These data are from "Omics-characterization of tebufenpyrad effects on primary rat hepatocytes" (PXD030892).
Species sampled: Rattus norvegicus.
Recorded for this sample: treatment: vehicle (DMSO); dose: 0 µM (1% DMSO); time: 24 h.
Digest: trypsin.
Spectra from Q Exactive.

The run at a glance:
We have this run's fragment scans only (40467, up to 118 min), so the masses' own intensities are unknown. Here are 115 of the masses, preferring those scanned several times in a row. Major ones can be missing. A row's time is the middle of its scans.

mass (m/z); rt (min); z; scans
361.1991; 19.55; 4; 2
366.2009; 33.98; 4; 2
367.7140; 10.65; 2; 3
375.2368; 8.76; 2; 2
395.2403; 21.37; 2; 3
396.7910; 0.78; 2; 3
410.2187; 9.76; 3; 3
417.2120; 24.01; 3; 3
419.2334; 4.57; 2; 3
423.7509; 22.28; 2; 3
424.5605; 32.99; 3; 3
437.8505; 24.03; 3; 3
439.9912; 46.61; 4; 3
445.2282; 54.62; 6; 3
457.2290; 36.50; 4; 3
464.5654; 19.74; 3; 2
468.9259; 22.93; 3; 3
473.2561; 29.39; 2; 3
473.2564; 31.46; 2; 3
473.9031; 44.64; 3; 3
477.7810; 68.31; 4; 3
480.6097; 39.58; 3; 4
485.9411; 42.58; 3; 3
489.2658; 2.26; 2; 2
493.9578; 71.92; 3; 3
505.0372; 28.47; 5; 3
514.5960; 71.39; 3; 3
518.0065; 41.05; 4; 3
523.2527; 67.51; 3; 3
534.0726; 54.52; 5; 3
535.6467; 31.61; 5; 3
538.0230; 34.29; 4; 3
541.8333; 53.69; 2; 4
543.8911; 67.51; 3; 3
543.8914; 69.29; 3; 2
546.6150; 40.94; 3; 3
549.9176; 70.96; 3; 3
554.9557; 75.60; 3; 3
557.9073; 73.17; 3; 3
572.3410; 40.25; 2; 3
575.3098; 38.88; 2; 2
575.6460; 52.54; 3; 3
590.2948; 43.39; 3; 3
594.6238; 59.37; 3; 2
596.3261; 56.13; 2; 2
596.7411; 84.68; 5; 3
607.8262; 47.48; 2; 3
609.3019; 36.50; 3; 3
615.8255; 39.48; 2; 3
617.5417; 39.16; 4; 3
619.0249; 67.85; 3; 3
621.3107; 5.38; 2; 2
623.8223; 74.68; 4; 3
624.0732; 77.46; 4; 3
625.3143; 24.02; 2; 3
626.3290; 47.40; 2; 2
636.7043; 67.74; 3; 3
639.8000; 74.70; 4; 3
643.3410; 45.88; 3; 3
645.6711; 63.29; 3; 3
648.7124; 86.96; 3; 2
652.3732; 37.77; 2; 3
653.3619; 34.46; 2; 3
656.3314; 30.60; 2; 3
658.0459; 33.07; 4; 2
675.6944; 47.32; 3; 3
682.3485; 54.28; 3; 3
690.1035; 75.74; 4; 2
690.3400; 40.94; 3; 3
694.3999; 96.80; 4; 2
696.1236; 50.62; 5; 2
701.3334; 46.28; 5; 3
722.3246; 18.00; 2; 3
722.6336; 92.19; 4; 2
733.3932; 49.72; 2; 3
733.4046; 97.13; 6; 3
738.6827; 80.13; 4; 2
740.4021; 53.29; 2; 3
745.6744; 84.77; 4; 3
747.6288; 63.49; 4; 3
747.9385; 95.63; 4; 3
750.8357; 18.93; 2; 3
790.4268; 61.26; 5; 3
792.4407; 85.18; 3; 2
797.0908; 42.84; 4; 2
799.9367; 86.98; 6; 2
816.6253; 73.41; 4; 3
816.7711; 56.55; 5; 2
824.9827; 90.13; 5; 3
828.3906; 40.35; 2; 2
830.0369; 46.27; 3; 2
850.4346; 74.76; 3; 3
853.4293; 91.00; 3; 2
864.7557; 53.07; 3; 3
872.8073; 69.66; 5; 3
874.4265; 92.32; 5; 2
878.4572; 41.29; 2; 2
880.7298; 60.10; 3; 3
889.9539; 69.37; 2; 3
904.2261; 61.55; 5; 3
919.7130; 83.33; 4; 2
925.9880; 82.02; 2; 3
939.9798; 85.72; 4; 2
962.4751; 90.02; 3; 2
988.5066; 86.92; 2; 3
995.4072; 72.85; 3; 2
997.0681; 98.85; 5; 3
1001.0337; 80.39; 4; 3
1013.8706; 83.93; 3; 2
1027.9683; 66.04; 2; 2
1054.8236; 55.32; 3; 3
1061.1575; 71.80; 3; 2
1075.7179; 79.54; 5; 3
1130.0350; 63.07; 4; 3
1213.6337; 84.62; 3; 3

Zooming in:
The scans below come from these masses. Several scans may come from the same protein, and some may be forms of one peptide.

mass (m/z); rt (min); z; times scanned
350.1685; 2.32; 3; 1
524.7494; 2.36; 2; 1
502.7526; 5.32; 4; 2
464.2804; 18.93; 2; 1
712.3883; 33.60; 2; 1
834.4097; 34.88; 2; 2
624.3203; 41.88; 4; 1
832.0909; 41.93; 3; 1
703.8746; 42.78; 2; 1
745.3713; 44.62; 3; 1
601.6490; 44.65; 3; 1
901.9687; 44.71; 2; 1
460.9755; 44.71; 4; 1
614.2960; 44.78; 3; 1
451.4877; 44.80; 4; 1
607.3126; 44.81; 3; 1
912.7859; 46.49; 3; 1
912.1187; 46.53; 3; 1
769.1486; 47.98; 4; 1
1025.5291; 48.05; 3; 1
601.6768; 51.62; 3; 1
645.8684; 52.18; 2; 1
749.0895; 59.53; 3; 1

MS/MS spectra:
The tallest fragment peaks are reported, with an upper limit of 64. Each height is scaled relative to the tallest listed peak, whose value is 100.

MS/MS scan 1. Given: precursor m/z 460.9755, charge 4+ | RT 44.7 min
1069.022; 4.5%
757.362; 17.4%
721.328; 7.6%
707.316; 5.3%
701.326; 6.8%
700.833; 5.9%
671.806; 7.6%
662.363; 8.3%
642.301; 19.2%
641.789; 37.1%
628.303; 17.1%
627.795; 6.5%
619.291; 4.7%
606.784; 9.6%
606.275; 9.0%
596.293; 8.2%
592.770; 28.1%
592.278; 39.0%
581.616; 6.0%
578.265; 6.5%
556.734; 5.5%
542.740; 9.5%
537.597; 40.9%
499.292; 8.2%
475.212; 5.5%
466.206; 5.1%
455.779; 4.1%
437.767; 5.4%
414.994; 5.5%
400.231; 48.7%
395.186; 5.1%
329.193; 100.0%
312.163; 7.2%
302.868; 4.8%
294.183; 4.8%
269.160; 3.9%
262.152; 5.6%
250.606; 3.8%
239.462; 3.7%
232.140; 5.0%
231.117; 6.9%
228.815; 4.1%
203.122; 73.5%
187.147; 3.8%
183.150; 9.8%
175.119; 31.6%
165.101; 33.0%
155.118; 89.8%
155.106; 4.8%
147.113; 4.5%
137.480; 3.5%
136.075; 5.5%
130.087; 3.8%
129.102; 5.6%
Peak annotations:
| m/z | ion |
|---|---|
| 175.119 | y1 +R |
| 232.140 | y2 +G |
| 329.193 | y3 +P |
| 165.101 | y3 2+ |
| 400.231 | y4 +A |
| 499.292 | y5 +V |
| 662.363 | y6 +Y |
| 700.833 | y12 2+ |
| 757.362 | y13 2+ +I |
| 537.597 | y14 3+ +P |
| 231.117 | b2 +VM |
| 671.806 | b11 2+ |
| 721.328 | b12 2+ +V |
| 312.163 | y3-NH3 |
| 203.122 | a2 |
| 136.075 | imm Y |
Top candidate: VMPIC(+57.02)LPSKDYVAPGR with a calcium ion in place of two protons (+37.947 Da) (unlocalised)
Conf.: 90%
Protein: Haptoglobin (Hp, P06866)

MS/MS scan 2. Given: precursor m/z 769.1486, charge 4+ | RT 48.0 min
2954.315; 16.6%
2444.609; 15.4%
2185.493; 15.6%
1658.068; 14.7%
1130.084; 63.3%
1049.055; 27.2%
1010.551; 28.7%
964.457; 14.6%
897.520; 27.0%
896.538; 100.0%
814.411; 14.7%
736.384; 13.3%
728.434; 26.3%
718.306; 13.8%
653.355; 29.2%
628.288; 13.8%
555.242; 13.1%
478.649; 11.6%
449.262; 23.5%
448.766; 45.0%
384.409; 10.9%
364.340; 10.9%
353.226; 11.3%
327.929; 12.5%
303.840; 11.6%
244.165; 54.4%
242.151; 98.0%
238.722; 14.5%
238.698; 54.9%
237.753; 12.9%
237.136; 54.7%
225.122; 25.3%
Peak annotations:
| m/z | ion |
|---|---|
| 244.165 | y2 +PK |
| 728.434 | y7 |
| 896.538 | y9 +PA |
| 448.766 | y9 2+ |
| 1010.551 | y10 +N |
| 1130.084 | y20 2+ |
| 242.151 | b2 +LQ |
| 814.411 | b8 |
| 225.122 | b2-NH3 |
Top candidate: LQTEGDGIYTLNSEKQWVNPAAGDKLPK isolated at M+1
Conf.: 55%
Protein: Haptoglobin (Hp, P06866), if the peptide is right

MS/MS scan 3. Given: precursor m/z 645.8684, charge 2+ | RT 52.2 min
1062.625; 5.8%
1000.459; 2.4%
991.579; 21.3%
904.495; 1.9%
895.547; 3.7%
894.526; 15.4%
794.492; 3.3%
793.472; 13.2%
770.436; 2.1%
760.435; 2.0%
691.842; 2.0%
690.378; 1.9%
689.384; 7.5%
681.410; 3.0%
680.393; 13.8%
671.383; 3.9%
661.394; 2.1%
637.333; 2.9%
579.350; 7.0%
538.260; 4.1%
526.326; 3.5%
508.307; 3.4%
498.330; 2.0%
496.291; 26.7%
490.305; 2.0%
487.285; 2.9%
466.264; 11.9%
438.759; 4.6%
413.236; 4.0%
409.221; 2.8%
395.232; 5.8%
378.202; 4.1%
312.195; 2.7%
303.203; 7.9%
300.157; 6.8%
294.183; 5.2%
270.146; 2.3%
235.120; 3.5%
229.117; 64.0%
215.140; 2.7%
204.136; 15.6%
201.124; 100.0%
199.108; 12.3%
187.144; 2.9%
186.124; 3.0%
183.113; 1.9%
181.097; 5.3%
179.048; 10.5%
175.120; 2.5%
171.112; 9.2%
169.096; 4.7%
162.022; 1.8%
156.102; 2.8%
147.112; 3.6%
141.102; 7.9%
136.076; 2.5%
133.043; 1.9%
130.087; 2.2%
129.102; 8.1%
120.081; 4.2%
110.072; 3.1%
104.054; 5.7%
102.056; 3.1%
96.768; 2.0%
Peak annotations:
| m/z | ion |
|---|---|
| 147.112 | y1 +K |
| 204.136 | y2 +G |
| 303.203 | y3 +V |
| 466.264 | y4 +Y |
| 579.350 | y5 +L |
| 680.393 | y6 +T |
| 793.472 | y7 +L |
| 894.526 | y8 +T |
| 991.579 | y9 +P |
| 496.291 | y9 2+ |
| 1062.625 | y10 +A |
| 229.117 | b2 +DI |
| 300.157 | b3 +A |
| 129.102 | y1-H2O |
| 130.087 | y1-NH3 |
| 186.124 | y2-H2O |
| 438.759 | y8-H2O 2+ |
| 487.285 | y9-H2O 2+ |
| 201.124 | a2 |
| 141.102 | internal AP-CO |
| 169.096 | internal AP |
| 171.112 | internal PT-CO |
| 181.097 | internal PT-H2O |
| 187.144 | internal TL-CO |
| 199.108 | internal PT |
| 215.140 | internal TL |
| 270.146 | internal APT |
| 378.202 | internal TLY |
| 413.236 | internal PTLT |
| 526.326 | internal PTLTL |
| 689.384 | internal PTLTLY |
| 136.076 | imm Y |
Top candidate: DIAPTLTLYVGK
Conf.: 99%
Protein: Haptoglobin (Hp, P06866)

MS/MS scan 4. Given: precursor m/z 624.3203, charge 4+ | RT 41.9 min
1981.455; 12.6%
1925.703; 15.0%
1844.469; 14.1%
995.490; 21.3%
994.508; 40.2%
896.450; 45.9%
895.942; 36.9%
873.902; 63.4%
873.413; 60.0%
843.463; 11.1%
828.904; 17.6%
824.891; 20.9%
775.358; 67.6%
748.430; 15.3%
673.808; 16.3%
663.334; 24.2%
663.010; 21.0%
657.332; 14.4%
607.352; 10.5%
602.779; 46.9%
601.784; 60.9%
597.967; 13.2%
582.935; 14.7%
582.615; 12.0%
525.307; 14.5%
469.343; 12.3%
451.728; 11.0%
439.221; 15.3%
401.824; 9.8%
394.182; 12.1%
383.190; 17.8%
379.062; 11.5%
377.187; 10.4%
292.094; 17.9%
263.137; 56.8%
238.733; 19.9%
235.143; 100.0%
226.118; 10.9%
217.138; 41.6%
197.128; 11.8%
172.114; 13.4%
Peak annotations:
| m/z | ion |
|---|---|
| 439.221 | y3 +YEK |
| 775.358 | y12 2+ |
| 824.891 | y13 2+ +V |
| 873.413 | y14 2+ +P |
| 582.615 | y14 3+ |
| 995.490 | y16 2+ +ML |
| 673.808 | y10-NH3 2+ |
| 394.182 | internal YVM |
Top candidate: LKYVMLPVADQEKC(+57.02)ELHYEK isolated at M+1
Conf.: 75%
Protein: Haptoglobin (Hp, P06866), if the peptide is right

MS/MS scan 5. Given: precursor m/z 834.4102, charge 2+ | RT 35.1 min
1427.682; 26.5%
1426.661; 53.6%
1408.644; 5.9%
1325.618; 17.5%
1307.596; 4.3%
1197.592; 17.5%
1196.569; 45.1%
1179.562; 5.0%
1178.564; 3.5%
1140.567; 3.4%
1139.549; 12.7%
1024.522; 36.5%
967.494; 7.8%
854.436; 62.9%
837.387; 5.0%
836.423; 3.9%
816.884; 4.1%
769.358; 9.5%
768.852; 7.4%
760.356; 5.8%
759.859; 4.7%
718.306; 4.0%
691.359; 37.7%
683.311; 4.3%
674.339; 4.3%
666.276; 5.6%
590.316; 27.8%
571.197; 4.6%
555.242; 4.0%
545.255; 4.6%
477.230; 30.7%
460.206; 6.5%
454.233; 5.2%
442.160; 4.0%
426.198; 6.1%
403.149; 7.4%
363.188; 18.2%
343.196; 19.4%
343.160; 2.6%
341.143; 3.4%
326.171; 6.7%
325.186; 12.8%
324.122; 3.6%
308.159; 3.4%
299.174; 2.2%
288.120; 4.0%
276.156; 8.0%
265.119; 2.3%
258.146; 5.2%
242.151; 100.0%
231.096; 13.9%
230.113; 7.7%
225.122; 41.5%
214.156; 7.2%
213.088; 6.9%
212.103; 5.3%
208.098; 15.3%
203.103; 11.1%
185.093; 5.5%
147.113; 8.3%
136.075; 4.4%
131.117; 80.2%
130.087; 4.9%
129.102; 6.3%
Peak annotations:
| m/z | ion |
|---|---|
| 147.113 | y1 +K |
| 276.156 | y2 +E |
| 363.188 | y3 +S |
| 477.230 | y4 +N |
| 590.316 | y5 +L |
| 691.359 | y6 +T |
| 854.436 | y7 +Y |
| 967.494 | y8 +I |
| 1024.522 | y9 +G |
| 1139.549 | y10 +D |
| 1196.569 | y11 +G |
| 1325.618 | y12 +E |
| 1426.661 | y13 +T |
| 242.151 | b2 +LQ |
| 343.196 | b3 +T |
| 129.102 | y1-H2O |
| 130.087 | y1-NH3 |
| 258.146 | y2-H2O |
| 460.206 | y4-NH3 |
| 674.339 | y6-NH3 |
| 836.423 | y7-H2O |
| 837.387 | y7-NH3 |
| 1178.564 | y11-H2O |
| 1179.562 | y11-NH3 |
| 1307.596 | y12-H2O |
| 1408.644 | y13-H2O |
| 768.852 | y14-H2O 2+ |
| 769.358 | y14-NH3 2+ |
| 225.122 | b2-NH3 |
| 325.186 | b3-H2O |
| 326.171 | b3-NH3 |
| 454.233 | b4-H2O |
| 683.311 | b7-H2O |
| 214.156 | a2 |
| 203.103 | internal TE-CO |
| 212.103 | internal QT-H2O |
| 213.088 | internal TE-H2O |
| 230.113 | internal QT |
| 231.096 | internal TE |
| 265.119 | internal YT |
| 288.120 | internal TEG |
| 343.160 | internal GDGI |
| 136.075 | imm Y |
Top candidate: LQTEGDGIYTLNSEK
Conf.: 99%
Protein: Haptoglobin (Hp, P06866)

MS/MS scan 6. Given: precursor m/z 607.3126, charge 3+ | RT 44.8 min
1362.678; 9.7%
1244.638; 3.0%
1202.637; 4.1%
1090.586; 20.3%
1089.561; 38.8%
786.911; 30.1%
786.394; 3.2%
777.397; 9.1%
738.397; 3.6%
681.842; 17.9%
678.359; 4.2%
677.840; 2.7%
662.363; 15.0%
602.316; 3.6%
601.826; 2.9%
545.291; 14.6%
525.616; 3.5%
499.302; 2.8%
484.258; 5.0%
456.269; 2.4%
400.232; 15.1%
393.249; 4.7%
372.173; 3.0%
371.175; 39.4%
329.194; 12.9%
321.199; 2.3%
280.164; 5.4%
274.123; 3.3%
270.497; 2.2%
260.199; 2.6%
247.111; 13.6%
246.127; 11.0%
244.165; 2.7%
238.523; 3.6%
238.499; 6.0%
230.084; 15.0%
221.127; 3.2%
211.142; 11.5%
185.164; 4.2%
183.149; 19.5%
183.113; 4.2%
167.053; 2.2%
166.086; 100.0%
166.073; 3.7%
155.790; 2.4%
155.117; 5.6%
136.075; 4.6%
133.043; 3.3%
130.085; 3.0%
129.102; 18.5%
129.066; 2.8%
Peak annotations:
| m/z | ion |
|---|---|
| 329.194 | y3 +PGR |
| 400.232 | y4 +A |
| 499.302 | y5 +V |
| 662.363 | y6 +Y |
| 777.397 | y7 +D |
| 1089.561 | y10 +PSK |
| 545.291 | y10 2+ |
| 1202.637 | y11 +L |
| 601.826 | y11 2+ |
| 1362.678 | y12 +C(+57.02) |
| 681.842 | y12 2+ |
| 738.397 | y13 2+ +I |
| 786.911 | y14 2+ +P |
| 247.111 | b2 +VM(+15.99) |
| 183.113 | b2-CH4SO |
| 280.164 | b3-CH4SO |
| 393.249 | b4-CH4SO |
| 371.175 | internal PIC(+57.02) |
| 484.258 | internal PIC(+57.02)L |
| 133.043 | imm C(cam) |
| 136.075 | imm Y |
Top candidate: VM(+15.99)PIC(+57.02)LPSKDYVAPGR isolated at M+1
Conf.: 99%
Protein: Haptoglobin (Hp, P06866)

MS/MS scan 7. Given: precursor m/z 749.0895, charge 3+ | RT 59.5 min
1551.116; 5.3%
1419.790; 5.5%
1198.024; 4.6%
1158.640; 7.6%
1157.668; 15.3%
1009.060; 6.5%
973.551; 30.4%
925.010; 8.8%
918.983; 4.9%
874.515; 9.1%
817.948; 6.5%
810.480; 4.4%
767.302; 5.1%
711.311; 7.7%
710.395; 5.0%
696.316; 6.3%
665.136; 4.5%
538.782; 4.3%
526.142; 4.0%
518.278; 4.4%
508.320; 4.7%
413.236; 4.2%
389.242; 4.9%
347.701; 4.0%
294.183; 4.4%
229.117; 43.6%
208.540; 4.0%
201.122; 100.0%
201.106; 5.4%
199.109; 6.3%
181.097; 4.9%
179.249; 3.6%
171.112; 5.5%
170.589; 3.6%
Peak annotations:
| m/z | ion |
|---|---|
| 389.242 | y3 +IEK |
| 518.278 | y4 +E |
| 1157.668 | y10 |
| 1419.790 | y12 +YV |
| 710.395 | y12 2+ |
| 229.117 | b2 +DI |
| 201.122 | a2 |
| 171.112 | internal PT-CO |
| 181.097 | internal PT-H2O |
| 199.109 | internal PT |
Top candidate: DIAPTLTLYVGKNQLVEIEK isolated at M+1
Conf.: 75%
Alternatives: DIAPTLTLYVGKN(+0.98)QLVEIEK (10%)
A deamidated peptide is hard to tell from a heavier isotope of the unmodified one.
Protein: Haptoglobin (Hp, P06866)

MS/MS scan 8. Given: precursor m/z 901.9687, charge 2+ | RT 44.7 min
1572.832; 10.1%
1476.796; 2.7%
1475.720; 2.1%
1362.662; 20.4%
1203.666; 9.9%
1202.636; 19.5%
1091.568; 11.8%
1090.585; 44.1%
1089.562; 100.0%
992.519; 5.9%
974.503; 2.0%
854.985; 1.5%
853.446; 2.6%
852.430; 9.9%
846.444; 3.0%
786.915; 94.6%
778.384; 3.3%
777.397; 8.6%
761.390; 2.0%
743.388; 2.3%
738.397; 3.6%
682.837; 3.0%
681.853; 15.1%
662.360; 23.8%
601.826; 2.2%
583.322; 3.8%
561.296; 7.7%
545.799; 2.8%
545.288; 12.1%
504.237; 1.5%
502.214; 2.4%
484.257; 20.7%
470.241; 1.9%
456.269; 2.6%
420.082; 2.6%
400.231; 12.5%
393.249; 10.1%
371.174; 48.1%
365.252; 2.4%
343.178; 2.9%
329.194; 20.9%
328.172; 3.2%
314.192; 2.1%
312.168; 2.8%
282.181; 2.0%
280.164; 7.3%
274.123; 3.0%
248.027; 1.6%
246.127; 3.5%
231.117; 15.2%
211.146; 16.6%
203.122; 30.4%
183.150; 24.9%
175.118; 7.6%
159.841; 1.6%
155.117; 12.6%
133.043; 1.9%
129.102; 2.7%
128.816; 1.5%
Against scan 1, the neutral mass is about 37.95 Da lighter. The peaks in common include scan 1's b2, y1, y3, y4 and y6. Moved by the same mass, divided by the ion's charge: scan 1's y12 2+ to 681.853, y13 2+ to 738.397.
Peak annotations:
| m/z | ion |
|---|---|
| 175.118 | y1 +R |
| 329.194 | y3 +PG |
| 400.231 | y4 +A |
| 662.360 | y6 +YV |
| 777.397 | y7 +D |
| 992.519 | y9 +SK |
| 1089.562 | y10 +P |
| 545.288 | y10 2+ |
| 1202.636 | y11 +L |
| 601.826 | y11 2+ |
| 1362.662 | y12 +C(+57.02) |
| 681.853 | y12 2+ |
| 738.397 | y13 2+ +I |
| 1572.832 | y14 +P |
| 786.915 | y14 2+ |
| 852.430 | y15 2+ +M |
| 231.117 | b2 +VM |
| 328.172 | b3 +P |
| 312.168 | y3-NH3 |
| 974.503 | y9-H2O |
| 203.122 | a2 |
| 183.150 | internal PI-CO |
| 211.146 | internal PI |
| 246.127 | internal IC(+57.02)-CO |
| 274.123 | internal IC(+57.02) |
| 371.174 | internal PIC(+57.02) |
| 484.257 | internal PIC(+57.02)L |
| 502.214 | internal MPIC(+57.02) |
| 133.043 | imm C(cam) |
Top candidate: VMPIC(+57.02)LPSKDYVAPGR
Conf.: 99%
Protein: Haptoglobin (Hp, P06866)

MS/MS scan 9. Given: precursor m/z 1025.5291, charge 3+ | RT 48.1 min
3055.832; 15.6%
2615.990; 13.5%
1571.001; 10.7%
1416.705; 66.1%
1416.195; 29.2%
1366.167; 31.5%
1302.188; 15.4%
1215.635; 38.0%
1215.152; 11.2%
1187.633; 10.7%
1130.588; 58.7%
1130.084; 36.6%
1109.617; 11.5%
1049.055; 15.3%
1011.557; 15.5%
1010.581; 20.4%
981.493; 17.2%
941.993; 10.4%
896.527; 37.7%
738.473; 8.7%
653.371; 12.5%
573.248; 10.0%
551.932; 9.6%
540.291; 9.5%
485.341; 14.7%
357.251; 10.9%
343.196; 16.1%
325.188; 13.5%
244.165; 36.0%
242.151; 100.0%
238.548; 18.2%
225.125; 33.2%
Peak annotations:
| m/z | ion |
|---|---|
| 244.165 | y2 +PK |
| 357.251 | y3 +L |
| 485.341 | y4 +K |
| 896.527 | y9 |
| 1011.557 | y10 +N(+0.98) |
| 941.993 | y17 2+ |
| 1049.055 | y19 2+ +TL |
| 1130.588 | y20 2+ +Y |
| 1215.635 | y22 2+ +GI |
| 1366.167 | y25 2+ +EGD |
| 1416.705 | y26 2+ +T |
| 242.151 | b2 +LQ |
| 343.196 | b3 +T |
| 225.125 | b2-NH3 |
| 325.188 | b3-H2O |
Top candidate: LQTEGDGIYTLNSEKQWVN(+0.98)PAAGDKLPK isolated at M+1
Conf.: 70%
Alternatives: LQTEGDGIYTLN(+0.98)SEKQWVNPAAGDKLPK isolated at M+1 (15%)
Protein: Haptoglobin (Hp, P06866)

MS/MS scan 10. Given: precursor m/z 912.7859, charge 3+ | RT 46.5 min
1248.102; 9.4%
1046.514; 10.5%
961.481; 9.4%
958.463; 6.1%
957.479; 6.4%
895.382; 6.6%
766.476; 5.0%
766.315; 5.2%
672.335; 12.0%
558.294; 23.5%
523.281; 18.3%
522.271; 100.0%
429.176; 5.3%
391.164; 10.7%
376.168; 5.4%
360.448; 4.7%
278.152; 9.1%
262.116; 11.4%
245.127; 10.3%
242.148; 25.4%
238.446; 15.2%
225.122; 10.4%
Peak annotations:
| m/z | ion |
|---|---|
| 558.294 | y6 |
| 672.335 | y7 +N |
| 957.479 | y9 +WV |
| 242.148 | b2 +LQ |
| 225.122 | b2-NH3 |
Top candidate: LQTEGDGIYTLNSEKQWVNPAAGDK isolated at M+2
Conf.: 55%
Protein: Haptoglobin (Hp, P06866), if the peptide is right

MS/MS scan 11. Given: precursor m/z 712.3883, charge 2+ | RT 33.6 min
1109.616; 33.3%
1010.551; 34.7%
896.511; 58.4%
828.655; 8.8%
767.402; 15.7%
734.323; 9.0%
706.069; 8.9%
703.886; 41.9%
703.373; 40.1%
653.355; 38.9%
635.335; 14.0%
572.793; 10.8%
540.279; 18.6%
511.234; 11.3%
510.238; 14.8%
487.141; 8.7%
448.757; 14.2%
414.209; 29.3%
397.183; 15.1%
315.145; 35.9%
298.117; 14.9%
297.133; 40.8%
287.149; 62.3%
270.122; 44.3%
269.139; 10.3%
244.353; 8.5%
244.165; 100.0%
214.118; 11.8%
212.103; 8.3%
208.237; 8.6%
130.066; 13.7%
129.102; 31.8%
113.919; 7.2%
Peak annotations:
| m/z | ion |
|---|---|
| 244.165 | y2 +PK |
| 896.511 | y9 |
| 448.757 | y9 2+ |
| 1010.551 | y10 +N |
| 1109.616 | y11 +V |
| 315.145 | b2 +QW |
| 414.209 | b3 +V |
| 129.102 | y1-H2O |
| 297.133 | b2-H2O |
| 298.117 | b2-NH3 |
| 397.183 | b3-NH3 |
| 510.238 | b4-H2O |
| 511.234 | b4-NH3 |
| 287.149 | a2 |
| 703.373 | prec-H2O 2+ |
| 212.103 | internal NP |
| 214.118 | internal VN |
Top candidate: QWVNPAAGDKLPK
Conf.: 90%
Protein: Haptoglobin (Hp, P06866)

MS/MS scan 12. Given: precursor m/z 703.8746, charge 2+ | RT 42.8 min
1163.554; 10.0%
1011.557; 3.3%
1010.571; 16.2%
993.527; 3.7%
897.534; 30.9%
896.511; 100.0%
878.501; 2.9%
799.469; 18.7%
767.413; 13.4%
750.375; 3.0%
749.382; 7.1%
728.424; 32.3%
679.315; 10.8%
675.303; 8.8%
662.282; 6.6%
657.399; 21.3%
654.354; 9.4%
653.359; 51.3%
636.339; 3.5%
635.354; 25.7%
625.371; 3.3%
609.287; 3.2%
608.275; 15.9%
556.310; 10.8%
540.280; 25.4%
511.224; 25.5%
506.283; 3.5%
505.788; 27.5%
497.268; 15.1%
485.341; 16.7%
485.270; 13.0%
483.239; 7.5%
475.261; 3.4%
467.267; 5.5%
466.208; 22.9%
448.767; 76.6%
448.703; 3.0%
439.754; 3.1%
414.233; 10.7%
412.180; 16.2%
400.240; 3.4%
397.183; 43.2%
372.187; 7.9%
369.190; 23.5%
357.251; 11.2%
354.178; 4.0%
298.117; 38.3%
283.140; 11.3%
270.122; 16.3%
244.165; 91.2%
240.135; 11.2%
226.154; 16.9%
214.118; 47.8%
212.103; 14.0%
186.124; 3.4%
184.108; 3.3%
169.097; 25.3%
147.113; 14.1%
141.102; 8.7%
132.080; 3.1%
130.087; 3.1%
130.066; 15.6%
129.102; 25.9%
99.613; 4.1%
Relative to scan 11, this peptide measures about 17.03 Da lighter. Recurring here: scan 11's y2, y9, y9 2+ and y10. Shifted by that mass: that scan's b2 to 298.117, b3 to 397.183.
Peak annotations:
| m/z | ion |
|---|---|
| 147.113 | y1 +K |
| 244.165 | y2 +P |
| 357.251 | y3 +L |
| 485.341 | y4 +K |
| 657.399 | y6 +GD |
| 728.424 | y7 +A |
| 799.469 | y8 +A |
| 400.240 | y8 2+ |
| 896.511 | y9 +P |
| 448.767 | y9 2+ |
| 1010.571 | y10 +N |
| 505.788 | y10 2+ |
| 298.117 | b2 +(-17.03)-QW |
| 397.183 | b3 +V |
| 511.224 | b4 +N |
| 608.275 | b5 +P |
| 679.315 | b6 +A |
| 129.102 | y1-H2O |
| 130.087 | y1-NH3 |
| 226.154 | y2-H2O |
| 878.501 | y9-H2O |
| 439.754 | y9-H2O 2+ |
| 993.527 | y10-NH3 |
| 497.268 | y10-NH3 2+ |
| 662.282 | b6-NH3 |
| 270.122 | a2 |
| 369.190 | a3 |
| 141.102 | internal PA-CO |
| 169.097 | internal PA |
| 184.108 | internal NP-CO |
| 186.124 | internal VN-CO |
| 212.103 | internal NP |
| 214.118 | internal VN |
| 240.135 | internal PAA |
| 283.140 | internal NPA |
| 354.178 | internal NPAA |
| 372.187 | internal AGDK |
| 412.180 | internal PAAGD |
| 414.233 | internal GDKL |
| 540.280 | internal PAAGDK |
Top candidate: (-17.03)-QWVNPAAGDKLPK
Conf.: 99%
Protein: Haptoglobin (Hp, P06866)

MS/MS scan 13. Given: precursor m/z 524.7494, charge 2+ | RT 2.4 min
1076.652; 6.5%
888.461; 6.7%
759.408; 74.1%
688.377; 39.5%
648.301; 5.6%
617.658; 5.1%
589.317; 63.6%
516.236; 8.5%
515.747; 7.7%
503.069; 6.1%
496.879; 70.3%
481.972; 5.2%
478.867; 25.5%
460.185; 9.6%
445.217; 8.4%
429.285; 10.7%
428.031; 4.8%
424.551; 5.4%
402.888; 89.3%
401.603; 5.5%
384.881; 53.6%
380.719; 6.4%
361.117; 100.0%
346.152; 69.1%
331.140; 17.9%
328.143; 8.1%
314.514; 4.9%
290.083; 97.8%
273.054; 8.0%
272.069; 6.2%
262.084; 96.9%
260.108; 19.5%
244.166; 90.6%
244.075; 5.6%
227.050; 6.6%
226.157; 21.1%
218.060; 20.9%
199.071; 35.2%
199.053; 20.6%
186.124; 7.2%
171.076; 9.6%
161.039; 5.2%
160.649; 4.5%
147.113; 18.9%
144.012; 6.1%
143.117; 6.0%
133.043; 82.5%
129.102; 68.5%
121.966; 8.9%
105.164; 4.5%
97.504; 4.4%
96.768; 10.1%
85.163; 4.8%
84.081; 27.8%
Peak annotations:
| m/z | ion |
|---|---|
| 147.113 | y1 +K |
| 244.166 | y2 +P |
| 429.285 | y4 +GK |
| 589.317 | y5 +C(+57.02) |
| 688.377 | y6 +V |
| 759.408 | y7 +A |
| 888.461 | y8 +E |
| 290.083 | b2 +C(+57.02)E |
| 361.117 | b3 +A |
| 460.185 | b4 +V |
| 129.102 | y1-H2O |
| 226.157 | y2-H2O |
| 272.069 | b2-H2O |
| 133.043 | a1 |
| 262.084 | a2 |
| 515.747 | prec-H2O 2+ |
| 516.236 | prec-NH3 2+ |
| 186.124 | internal GK |
| 218.060 | internal C(+57.02)G |
| 260.108 | internal VC(+57.02) |
| 346.152 | internal C(+57.02)GK |
| 84.081 | imm K-NH3 |
Top candidate: C(+57.02)EAVC(+57.02)GKPK
Conf.: 99%
Protein: Haptoglobin (Hp, P06866)

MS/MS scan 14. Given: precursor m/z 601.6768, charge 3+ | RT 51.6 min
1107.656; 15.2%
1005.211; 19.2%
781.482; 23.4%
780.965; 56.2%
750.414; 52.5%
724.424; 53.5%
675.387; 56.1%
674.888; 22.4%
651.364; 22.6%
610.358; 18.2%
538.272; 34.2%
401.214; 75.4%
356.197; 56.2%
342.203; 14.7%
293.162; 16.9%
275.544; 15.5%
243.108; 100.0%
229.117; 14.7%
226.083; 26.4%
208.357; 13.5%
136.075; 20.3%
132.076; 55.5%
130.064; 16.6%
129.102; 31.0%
Peak annotations:
| m/z | ion |
|---|---|
| 401.214 | y3 +PER |
| 538.272 | y4 +H |
| 651.364 | y5 +L |
| 750.414 | y6 +V |
| 610.358 | y10 2+ |
| 674.888 | y11 2+ +E |
| 724.424 | y12 2+ +V |
| 780.965 | y13 2+ +L |
| 243.108 | b2 +NQ |
| 356.197 | b3 +L |
| 226.083 | b2-NH3 |
| 229.117 | internal VE |
| 342.203 | internal LVE |
Top candidate: NQLVEIEKVVLHPER
Conf.: 99%
Protein: Haptoglobin (Hp, P06866)

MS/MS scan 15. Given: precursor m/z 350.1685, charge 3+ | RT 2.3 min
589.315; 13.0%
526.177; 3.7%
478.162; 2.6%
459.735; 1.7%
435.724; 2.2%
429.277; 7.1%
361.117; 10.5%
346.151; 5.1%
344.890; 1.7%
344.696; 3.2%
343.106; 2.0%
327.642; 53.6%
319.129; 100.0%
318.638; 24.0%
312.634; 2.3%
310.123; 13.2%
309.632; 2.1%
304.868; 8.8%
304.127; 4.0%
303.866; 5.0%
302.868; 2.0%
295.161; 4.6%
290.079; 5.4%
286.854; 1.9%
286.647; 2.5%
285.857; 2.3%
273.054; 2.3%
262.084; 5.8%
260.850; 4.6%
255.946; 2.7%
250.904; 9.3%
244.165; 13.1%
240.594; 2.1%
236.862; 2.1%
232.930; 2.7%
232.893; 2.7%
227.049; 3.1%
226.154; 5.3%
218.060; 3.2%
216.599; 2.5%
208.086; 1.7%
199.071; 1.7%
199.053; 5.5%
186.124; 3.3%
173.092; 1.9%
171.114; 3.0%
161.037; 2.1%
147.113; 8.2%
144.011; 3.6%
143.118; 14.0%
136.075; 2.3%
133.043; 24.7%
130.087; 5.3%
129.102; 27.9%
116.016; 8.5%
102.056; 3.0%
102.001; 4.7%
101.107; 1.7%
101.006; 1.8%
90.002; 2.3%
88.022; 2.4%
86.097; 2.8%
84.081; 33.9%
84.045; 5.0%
Same neutral mass as scan 13, at another charge and at about the same time. Recurring here: that scan's b2, b3, y1, y2, y4 and y5.
Peak annotations:
| m/z | ion |
|---|---|
| 147.113 | y1 +K |
| 244.165 | y2 +P |
| 429.277 | y4 +GK |
| 589.315 | y5 +C(+57.02) |
| 295.161 | y5 2+ |
| 344.696 | y6 2+ +V |
| 290.079 | b2 +C(+57.02)E |
| 361.117 | b3 +A |
| 129.102 | y1-H2O |
| 130.087 | y1-NH3 |
| 226.154 | y2-H2O |
| 286.647 | y5-NH3 2+ |
| 435.724 | y8-H2O 2+ |
| 343.106 | b3-H2O |
| 133.043 | a1 |
| 262.084 | a2 |
| 84.045 | imm E-H2O |
| 84.081 | imm K-NH3 |
| 101.107 | imm K |
| 102.056 | imm E |
Top candidate: C(+57.02)EAVC(+57.02)GKPK
Conf.: 99%
Protein: Haptoglobin (Hp, P06866)

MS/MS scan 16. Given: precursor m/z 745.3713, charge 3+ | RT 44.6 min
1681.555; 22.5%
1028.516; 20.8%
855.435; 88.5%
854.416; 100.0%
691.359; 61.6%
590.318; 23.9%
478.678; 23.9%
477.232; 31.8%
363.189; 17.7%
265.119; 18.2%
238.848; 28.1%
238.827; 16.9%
Against scan 5, this peptide measures about 566.29 Da heavier. The peaks in common include that scan's y3, y4, y5, y6 and y7.
Peak annotations:
| m/z | ion |
|---|---|
| 363.189 | y3 +SEK |
| 477.232 | y4 +N |
| 590.318 | y5 +L |
| 691.359 | y6 +T |
| 854.416 | y7 +Y |
| 265.119 | internal YT |
Top candidate: QFYKLQTEGDGIYTLNSEK
Conf.: 90%
Protein: Haptoglobin (Hp, P06866)

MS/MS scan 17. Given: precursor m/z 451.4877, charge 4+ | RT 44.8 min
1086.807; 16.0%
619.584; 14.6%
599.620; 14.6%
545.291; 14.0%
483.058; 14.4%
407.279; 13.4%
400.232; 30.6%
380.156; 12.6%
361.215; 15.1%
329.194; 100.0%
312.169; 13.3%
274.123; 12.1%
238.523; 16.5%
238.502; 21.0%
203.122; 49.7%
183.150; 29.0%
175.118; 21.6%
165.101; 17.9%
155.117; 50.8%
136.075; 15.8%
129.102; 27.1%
Same neutral mass as scan 8, in a different charge state and at about the same time. Recurring here: that scan's y1, y3, y4 and y10 2+.
Peak annotations:
| m/z | ion |
|---|---|
| 175.118 | y1 +R |
| 329.194 | y3 +PG |
| 165.101 | y3 2+ |
| 400.232 | y4 +A |
| 545.291 | y10 2+ |
| 312.169 | y3-NH3 |
| 203.122 | a2 |
| 274.123 | internal IC(+57.02) |
| 136.075 | imm Y |
Top candidate: VMPIC(+57.02)LPSKDYVAPGR
Conf.: 90%
Protein: Haptoglobin (Hp, P06866)

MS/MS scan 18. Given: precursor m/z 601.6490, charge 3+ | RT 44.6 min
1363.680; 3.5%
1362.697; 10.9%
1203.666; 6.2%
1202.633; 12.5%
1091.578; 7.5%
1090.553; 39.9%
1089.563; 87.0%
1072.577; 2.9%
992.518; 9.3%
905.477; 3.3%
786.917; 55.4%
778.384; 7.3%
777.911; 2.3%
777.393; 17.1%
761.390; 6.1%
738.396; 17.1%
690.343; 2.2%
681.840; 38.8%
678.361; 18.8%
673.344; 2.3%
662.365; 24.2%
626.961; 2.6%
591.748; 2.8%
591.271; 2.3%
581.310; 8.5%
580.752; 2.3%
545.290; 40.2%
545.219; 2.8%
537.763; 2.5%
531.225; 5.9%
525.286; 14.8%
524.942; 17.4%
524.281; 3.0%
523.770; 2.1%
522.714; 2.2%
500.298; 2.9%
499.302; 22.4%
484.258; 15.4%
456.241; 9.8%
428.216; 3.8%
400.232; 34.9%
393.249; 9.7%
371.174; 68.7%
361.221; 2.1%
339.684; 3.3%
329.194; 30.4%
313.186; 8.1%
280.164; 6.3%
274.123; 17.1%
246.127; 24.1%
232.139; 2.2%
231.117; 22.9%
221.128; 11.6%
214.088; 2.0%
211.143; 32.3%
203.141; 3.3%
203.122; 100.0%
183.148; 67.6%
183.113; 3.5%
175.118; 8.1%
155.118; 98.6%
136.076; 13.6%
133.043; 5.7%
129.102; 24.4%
The same neutral mass as scan 8, at another charge and at about the same time. Recurring here: that scan's y6, y7, y9, y10, y10 2+, y12 2+, y13 2+ and y14 2+.
Peak annotations:
| m/z | ion |
|---|---|
| 175.118 | y1 +R |
| 232.139 | y2 +G |
| 329.194 | y3 +P |
| 400.232 | y4 +A |
| 499.302 | y5 +V |
| 662.365 | y6 +Y |
| 777.393 | y7 +D |
| 905.477 | y8 +K |
| 992.518 | y9 +S |
| 1089.563 | y10 +P |
| 545.290 | y10 2+ |
| 1362.697 | y12 +C(+57.02)L |
| 681.840 | y12 2+ |
| 738.396 | y13 2+ +I |
| 786.917 | y14 2+ +P |
| 231.117 | b2 +VM |
| 673.344 | y12-NH3 2+ |
| 777.911 | y14-H2O 2+ |
| 203.122 | a2 |
| 183.148 | internal PI-CO |
| 211.143 | internal PI |
| 246.127 | internal IC(+57.02)-CO |
| 274.123 | internal IC(+57.02) |
| 313.186 | internal PSK |
| 371.174 | internal PIC(+57.02) |
| 428.216 | internal PSKD |
| 484.258 | internal PIC(+57.02)L |
| 581.310 | internal PIC(+57.02)LP |
| 690.343 | internal PSKDYV |
| 133.043 | imm C(cam) |
| 136.076 | imm Y |
Top candidate: VMPIC(+57.02)LPSKDYVAPGR
Conf.: 99%
Protein: Haptoglobin (Hp, P06866)

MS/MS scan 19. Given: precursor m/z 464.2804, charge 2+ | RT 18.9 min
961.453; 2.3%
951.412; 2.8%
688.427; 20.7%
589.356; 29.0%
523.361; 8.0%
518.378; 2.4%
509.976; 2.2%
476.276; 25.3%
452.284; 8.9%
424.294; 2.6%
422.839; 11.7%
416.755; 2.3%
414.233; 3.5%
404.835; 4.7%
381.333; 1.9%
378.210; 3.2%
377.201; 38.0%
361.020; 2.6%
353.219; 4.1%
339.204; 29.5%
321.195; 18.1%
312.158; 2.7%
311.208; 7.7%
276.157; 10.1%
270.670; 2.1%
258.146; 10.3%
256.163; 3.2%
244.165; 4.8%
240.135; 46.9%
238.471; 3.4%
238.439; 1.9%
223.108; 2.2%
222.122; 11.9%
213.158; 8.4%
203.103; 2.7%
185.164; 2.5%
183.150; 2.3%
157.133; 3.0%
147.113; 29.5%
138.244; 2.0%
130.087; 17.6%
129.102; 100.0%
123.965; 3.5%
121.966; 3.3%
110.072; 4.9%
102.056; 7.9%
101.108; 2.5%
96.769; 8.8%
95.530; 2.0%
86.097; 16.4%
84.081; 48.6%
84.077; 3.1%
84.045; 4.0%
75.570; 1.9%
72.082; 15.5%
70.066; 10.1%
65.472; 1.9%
Peak annotations:
| m/z | ion |
|---|---|
| 147.113 | y1 +K |
| 276.157 | y2 +E |
| 377.201 | y3 +T |
| 476.276 | y4 +V |
| 589.356 | y5 +L |
| 688.427 | y6 +V |
| 240.135 | b2 +(-17.03)-QK |
| 339.204 | b3 +V |
| 452.284 | b4 +L |
| 129.102 | y1-H2O |
| 130.087 | y1-NH3 |
| 258.146 | y2-H2O |
| 222.122 | b2-H2O |
| 223.108 | b2-NH3 |
| 321.195 | b3-H2O |
| 84.045 | a1 |
| 311.208 | a3 |
| 424.294 | a4 |
| 185.164 | internal VL-CO |
| 213.158 | internal VL |
| 72.082 | imm V |
| 84.081 | imm K-NH3 |
| 86.097 | imm L/I |
| 101.108 | imm K |
| 102.056 | imm E |
Top candidate: (-17.03)-QKVLVTEK
Conf.: 99%
Protein: Haptoglobin (Hp, P06866)

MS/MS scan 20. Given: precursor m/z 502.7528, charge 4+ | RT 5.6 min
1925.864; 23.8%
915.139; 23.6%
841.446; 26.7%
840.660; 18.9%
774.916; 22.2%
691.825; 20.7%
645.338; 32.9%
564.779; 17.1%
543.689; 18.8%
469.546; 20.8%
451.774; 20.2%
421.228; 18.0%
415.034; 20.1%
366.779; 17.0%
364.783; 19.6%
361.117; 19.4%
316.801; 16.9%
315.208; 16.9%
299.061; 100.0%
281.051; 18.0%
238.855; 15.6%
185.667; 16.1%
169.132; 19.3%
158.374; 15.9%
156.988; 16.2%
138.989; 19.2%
Peak annotations:
| m/z | ion |
|---|---|
| 645.338 | y5 |
| 841.446 | y7 +PV |
| 421.228 | y7 2+ |
| 774.916 | y13 2+ |
| 361.117 | b3 +C(+57.02)EA |
Top candidate: C(+57.02)EAVC(+57.02)GKPKHPVDQVQR
Conf.: 90%
Protein: Haptoglobin (Hp, P06866)

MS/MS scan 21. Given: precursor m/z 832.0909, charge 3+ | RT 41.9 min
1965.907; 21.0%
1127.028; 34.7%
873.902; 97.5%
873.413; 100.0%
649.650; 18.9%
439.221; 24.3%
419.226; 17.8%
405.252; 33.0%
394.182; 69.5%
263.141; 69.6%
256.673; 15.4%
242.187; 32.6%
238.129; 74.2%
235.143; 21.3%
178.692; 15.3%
Peak annotations:
| m/z | ion |
|---|---|
| 439.221 | y3 +YEK |
| 873.413 | y14 2+ |
| 242.187 | b2 +LK |
| 405.252 | b3 +Y |
| 394.182 | internal YVM |
Top candidate: LKYVMLPVADQEKC(+57.02)ELHYEK isolated at M+1
Conf.: 60%
Protein: Haptoglobin (Hp, P06866), if the peptide is right

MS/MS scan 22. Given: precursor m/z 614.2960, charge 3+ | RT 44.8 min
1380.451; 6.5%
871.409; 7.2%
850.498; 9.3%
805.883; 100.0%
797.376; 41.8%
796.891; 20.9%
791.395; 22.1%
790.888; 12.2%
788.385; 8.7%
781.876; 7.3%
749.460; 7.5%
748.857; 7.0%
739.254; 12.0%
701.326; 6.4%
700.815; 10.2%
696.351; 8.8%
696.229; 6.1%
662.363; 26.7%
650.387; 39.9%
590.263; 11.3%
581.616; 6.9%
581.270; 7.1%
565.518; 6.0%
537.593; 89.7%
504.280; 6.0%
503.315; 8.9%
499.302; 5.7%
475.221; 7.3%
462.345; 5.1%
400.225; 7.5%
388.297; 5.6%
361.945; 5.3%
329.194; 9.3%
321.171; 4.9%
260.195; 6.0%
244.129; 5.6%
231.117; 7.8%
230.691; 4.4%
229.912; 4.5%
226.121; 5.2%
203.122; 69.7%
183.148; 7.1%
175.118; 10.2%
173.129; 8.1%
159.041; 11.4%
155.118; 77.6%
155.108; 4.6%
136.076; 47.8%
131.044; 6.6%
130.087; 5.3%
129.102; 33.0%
The same neutral mass as scan 1, at another charge and at about the same time. The peaks in common include that scan's b2, y1, y3, y4, y5, y6 and y14 3+.
Peak annotations:
| m/z | ion |
|---|---|
| 175.118 | y1 +R |
| 329.194 | y3 +PG |
| 400.225 | y4 +A |
| 499.302 | y5 +V |
| 662.363 | y6 +Y |
| 700.815 | y12 2+ |
| 805.883 | y14 2+ +PI |
| 537.593 | y14 3+ |
| 871.409 | y15 2+ +M |
| 231.117 | b2 +VM |
| 590.263 | b10 2+ |
| 748.857 | y13-NH3 2+ |
| 796.891 | y14-H2O 2+ |
| 797.376 | y14-NH3 2+ |
| 696.351 | b6-H2O |
| 581.270 | b10-H2O 2+ |
| 203.122 | a2 |
| 136.076 | imm Y |
Top candidate: VMPIC(+57.02)LPSKDYVAPGR, carrying a calcium ion in place of two protons (+37.947 Da) at an undetermined site
Conf.: 90%
Protein: Haptoglobin (Hp, P06866)

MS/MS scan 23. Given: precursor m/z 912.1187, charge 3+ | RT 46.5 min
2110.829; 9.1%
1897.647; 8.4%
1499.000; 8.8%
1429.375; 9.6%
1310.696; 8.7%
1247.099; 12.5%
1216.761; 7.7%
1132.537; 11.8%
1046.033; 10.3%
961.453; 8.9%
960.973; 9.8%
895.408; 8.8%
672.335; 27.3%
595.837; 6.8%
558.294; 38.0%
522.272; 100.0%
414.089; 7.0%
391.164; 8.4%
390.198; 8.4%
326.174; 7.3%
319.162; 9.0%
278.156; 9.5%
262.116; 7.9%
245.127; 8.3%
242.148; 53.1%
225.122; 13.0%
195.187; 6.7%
Peak annotations:
| m/z | ion |
|---|---|
| 319.162 | y3 +GDK |
| 390.198 | y4 +A |
| 558.294 | y6 +PA |
| 672.335 | y7 +N |
| 960.973 | y17 2+ |
| 1046.033 | y19 2+ +GI |
| 1247.099 | y23 2+ |
| 242.148 | b2 +LQ |
| 225.122 | b2-NH3 |
| 326.174 | b3-NH3 |
Top candidate: LQTEGDGIYTLNSEKQWVNPAAGDK
Conf.: 90%
Protein: Haptoglobin (Hp, P06866)

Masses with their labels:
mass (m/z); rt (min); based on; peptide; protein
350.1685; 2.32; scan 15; C(+57.02)EAVC(+57.02)GKPK; Hp
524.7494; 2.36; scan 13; C(+57.02)EAVC(+57.02)GKPK; Hp
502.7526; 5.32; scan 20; C(+57.02)EAVC(+57.02)GKPKHPVDQVQR; Hp
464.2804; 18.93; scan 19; (-17.03)-QKVLVTEK; Hp
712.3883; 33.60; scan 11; QWVNPAAGDKLPK; Hp
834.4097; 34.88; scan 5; LQTEGDGIYTLNSEK; Hp
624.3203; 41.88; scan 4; LKYVMLPVADQEKC(+57.02)ELHYEK isolated at M+1 (uncertain); Hp, if the peptide is right
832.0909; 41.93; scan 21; LKYVMLPVADQEKC(+57.02)ELHYEK isolated at M+1 (uncertain); Hp, if the peptide is right
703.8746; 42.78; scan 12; (-17.03)-QWVNPAAGDKLPK; Hp
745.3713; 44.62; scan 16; QFYKLQTEGDGIYTLNSEK; Hp
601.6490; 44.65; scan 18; VMPIC(+57.02)LPSKDYVAPGR; Hp
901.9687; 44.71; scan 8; VMPIC(+57.02)LPSKDYVAPGR; Hp
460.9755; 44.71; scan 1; VMPIC(+57.02)LPSKDYVAPGR with a calcium ion in place of two protons (+37.947 Da) (unlocalised); Hp
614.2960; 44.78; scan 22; VMPIC(+57.02)LPSKDYVAPGR and a calcium ion in place of two protons (+37.947 Da), position not fixed by the fragments; Hp
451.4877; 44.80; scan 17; VMPIC(+57.02)LPSKDYVAPGR; Hp
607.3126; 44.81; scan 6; VM(+15.99)PIC(+57.02)LPSKDYVAPGR isolated at M+1; Hp
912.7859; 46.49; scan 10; LQTEGDGIYTLNSEKQWVNPAAGDK isolated at M+2 (uncertain); Hp, if the peptide is right
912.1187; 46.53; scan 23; LQTEGDGIYTLNSEKQWVNPAAGDK; Hp
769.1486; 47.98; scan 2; LQTEGDGIYTLNSEKQWVNPAAGDKLPK isolated at M+1 (uncertain); Hp, if the peptide is right
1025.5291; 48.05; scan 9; LQTEGDGIYTLNSEKQWVN(+0.98)PAAGDKLPK isolated at M+1 (uncertain); Hp
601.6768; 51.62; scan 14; NQLVEIEKVVLHPER; Hp
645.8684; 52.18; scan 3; DIAPTLTLYVGK; Hp
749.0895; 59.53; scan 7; DIAPTLTLYVGKNQLVEIEK isolated at M+1 (uncertain); Hp

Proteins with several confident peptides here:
- Scans 1, 3, 5, 6, 7, 8, 9, 11, 12, 13, 14, 15, 16, 17, 18, 19, 20, 22 and 23: 12 peptides of Haptoglobin (Hp, P06866). These scans cover residues 54-102, 157-183 and 195-218 of its 347 residues. Scans 2, 4, 10 and 21 may belong here too.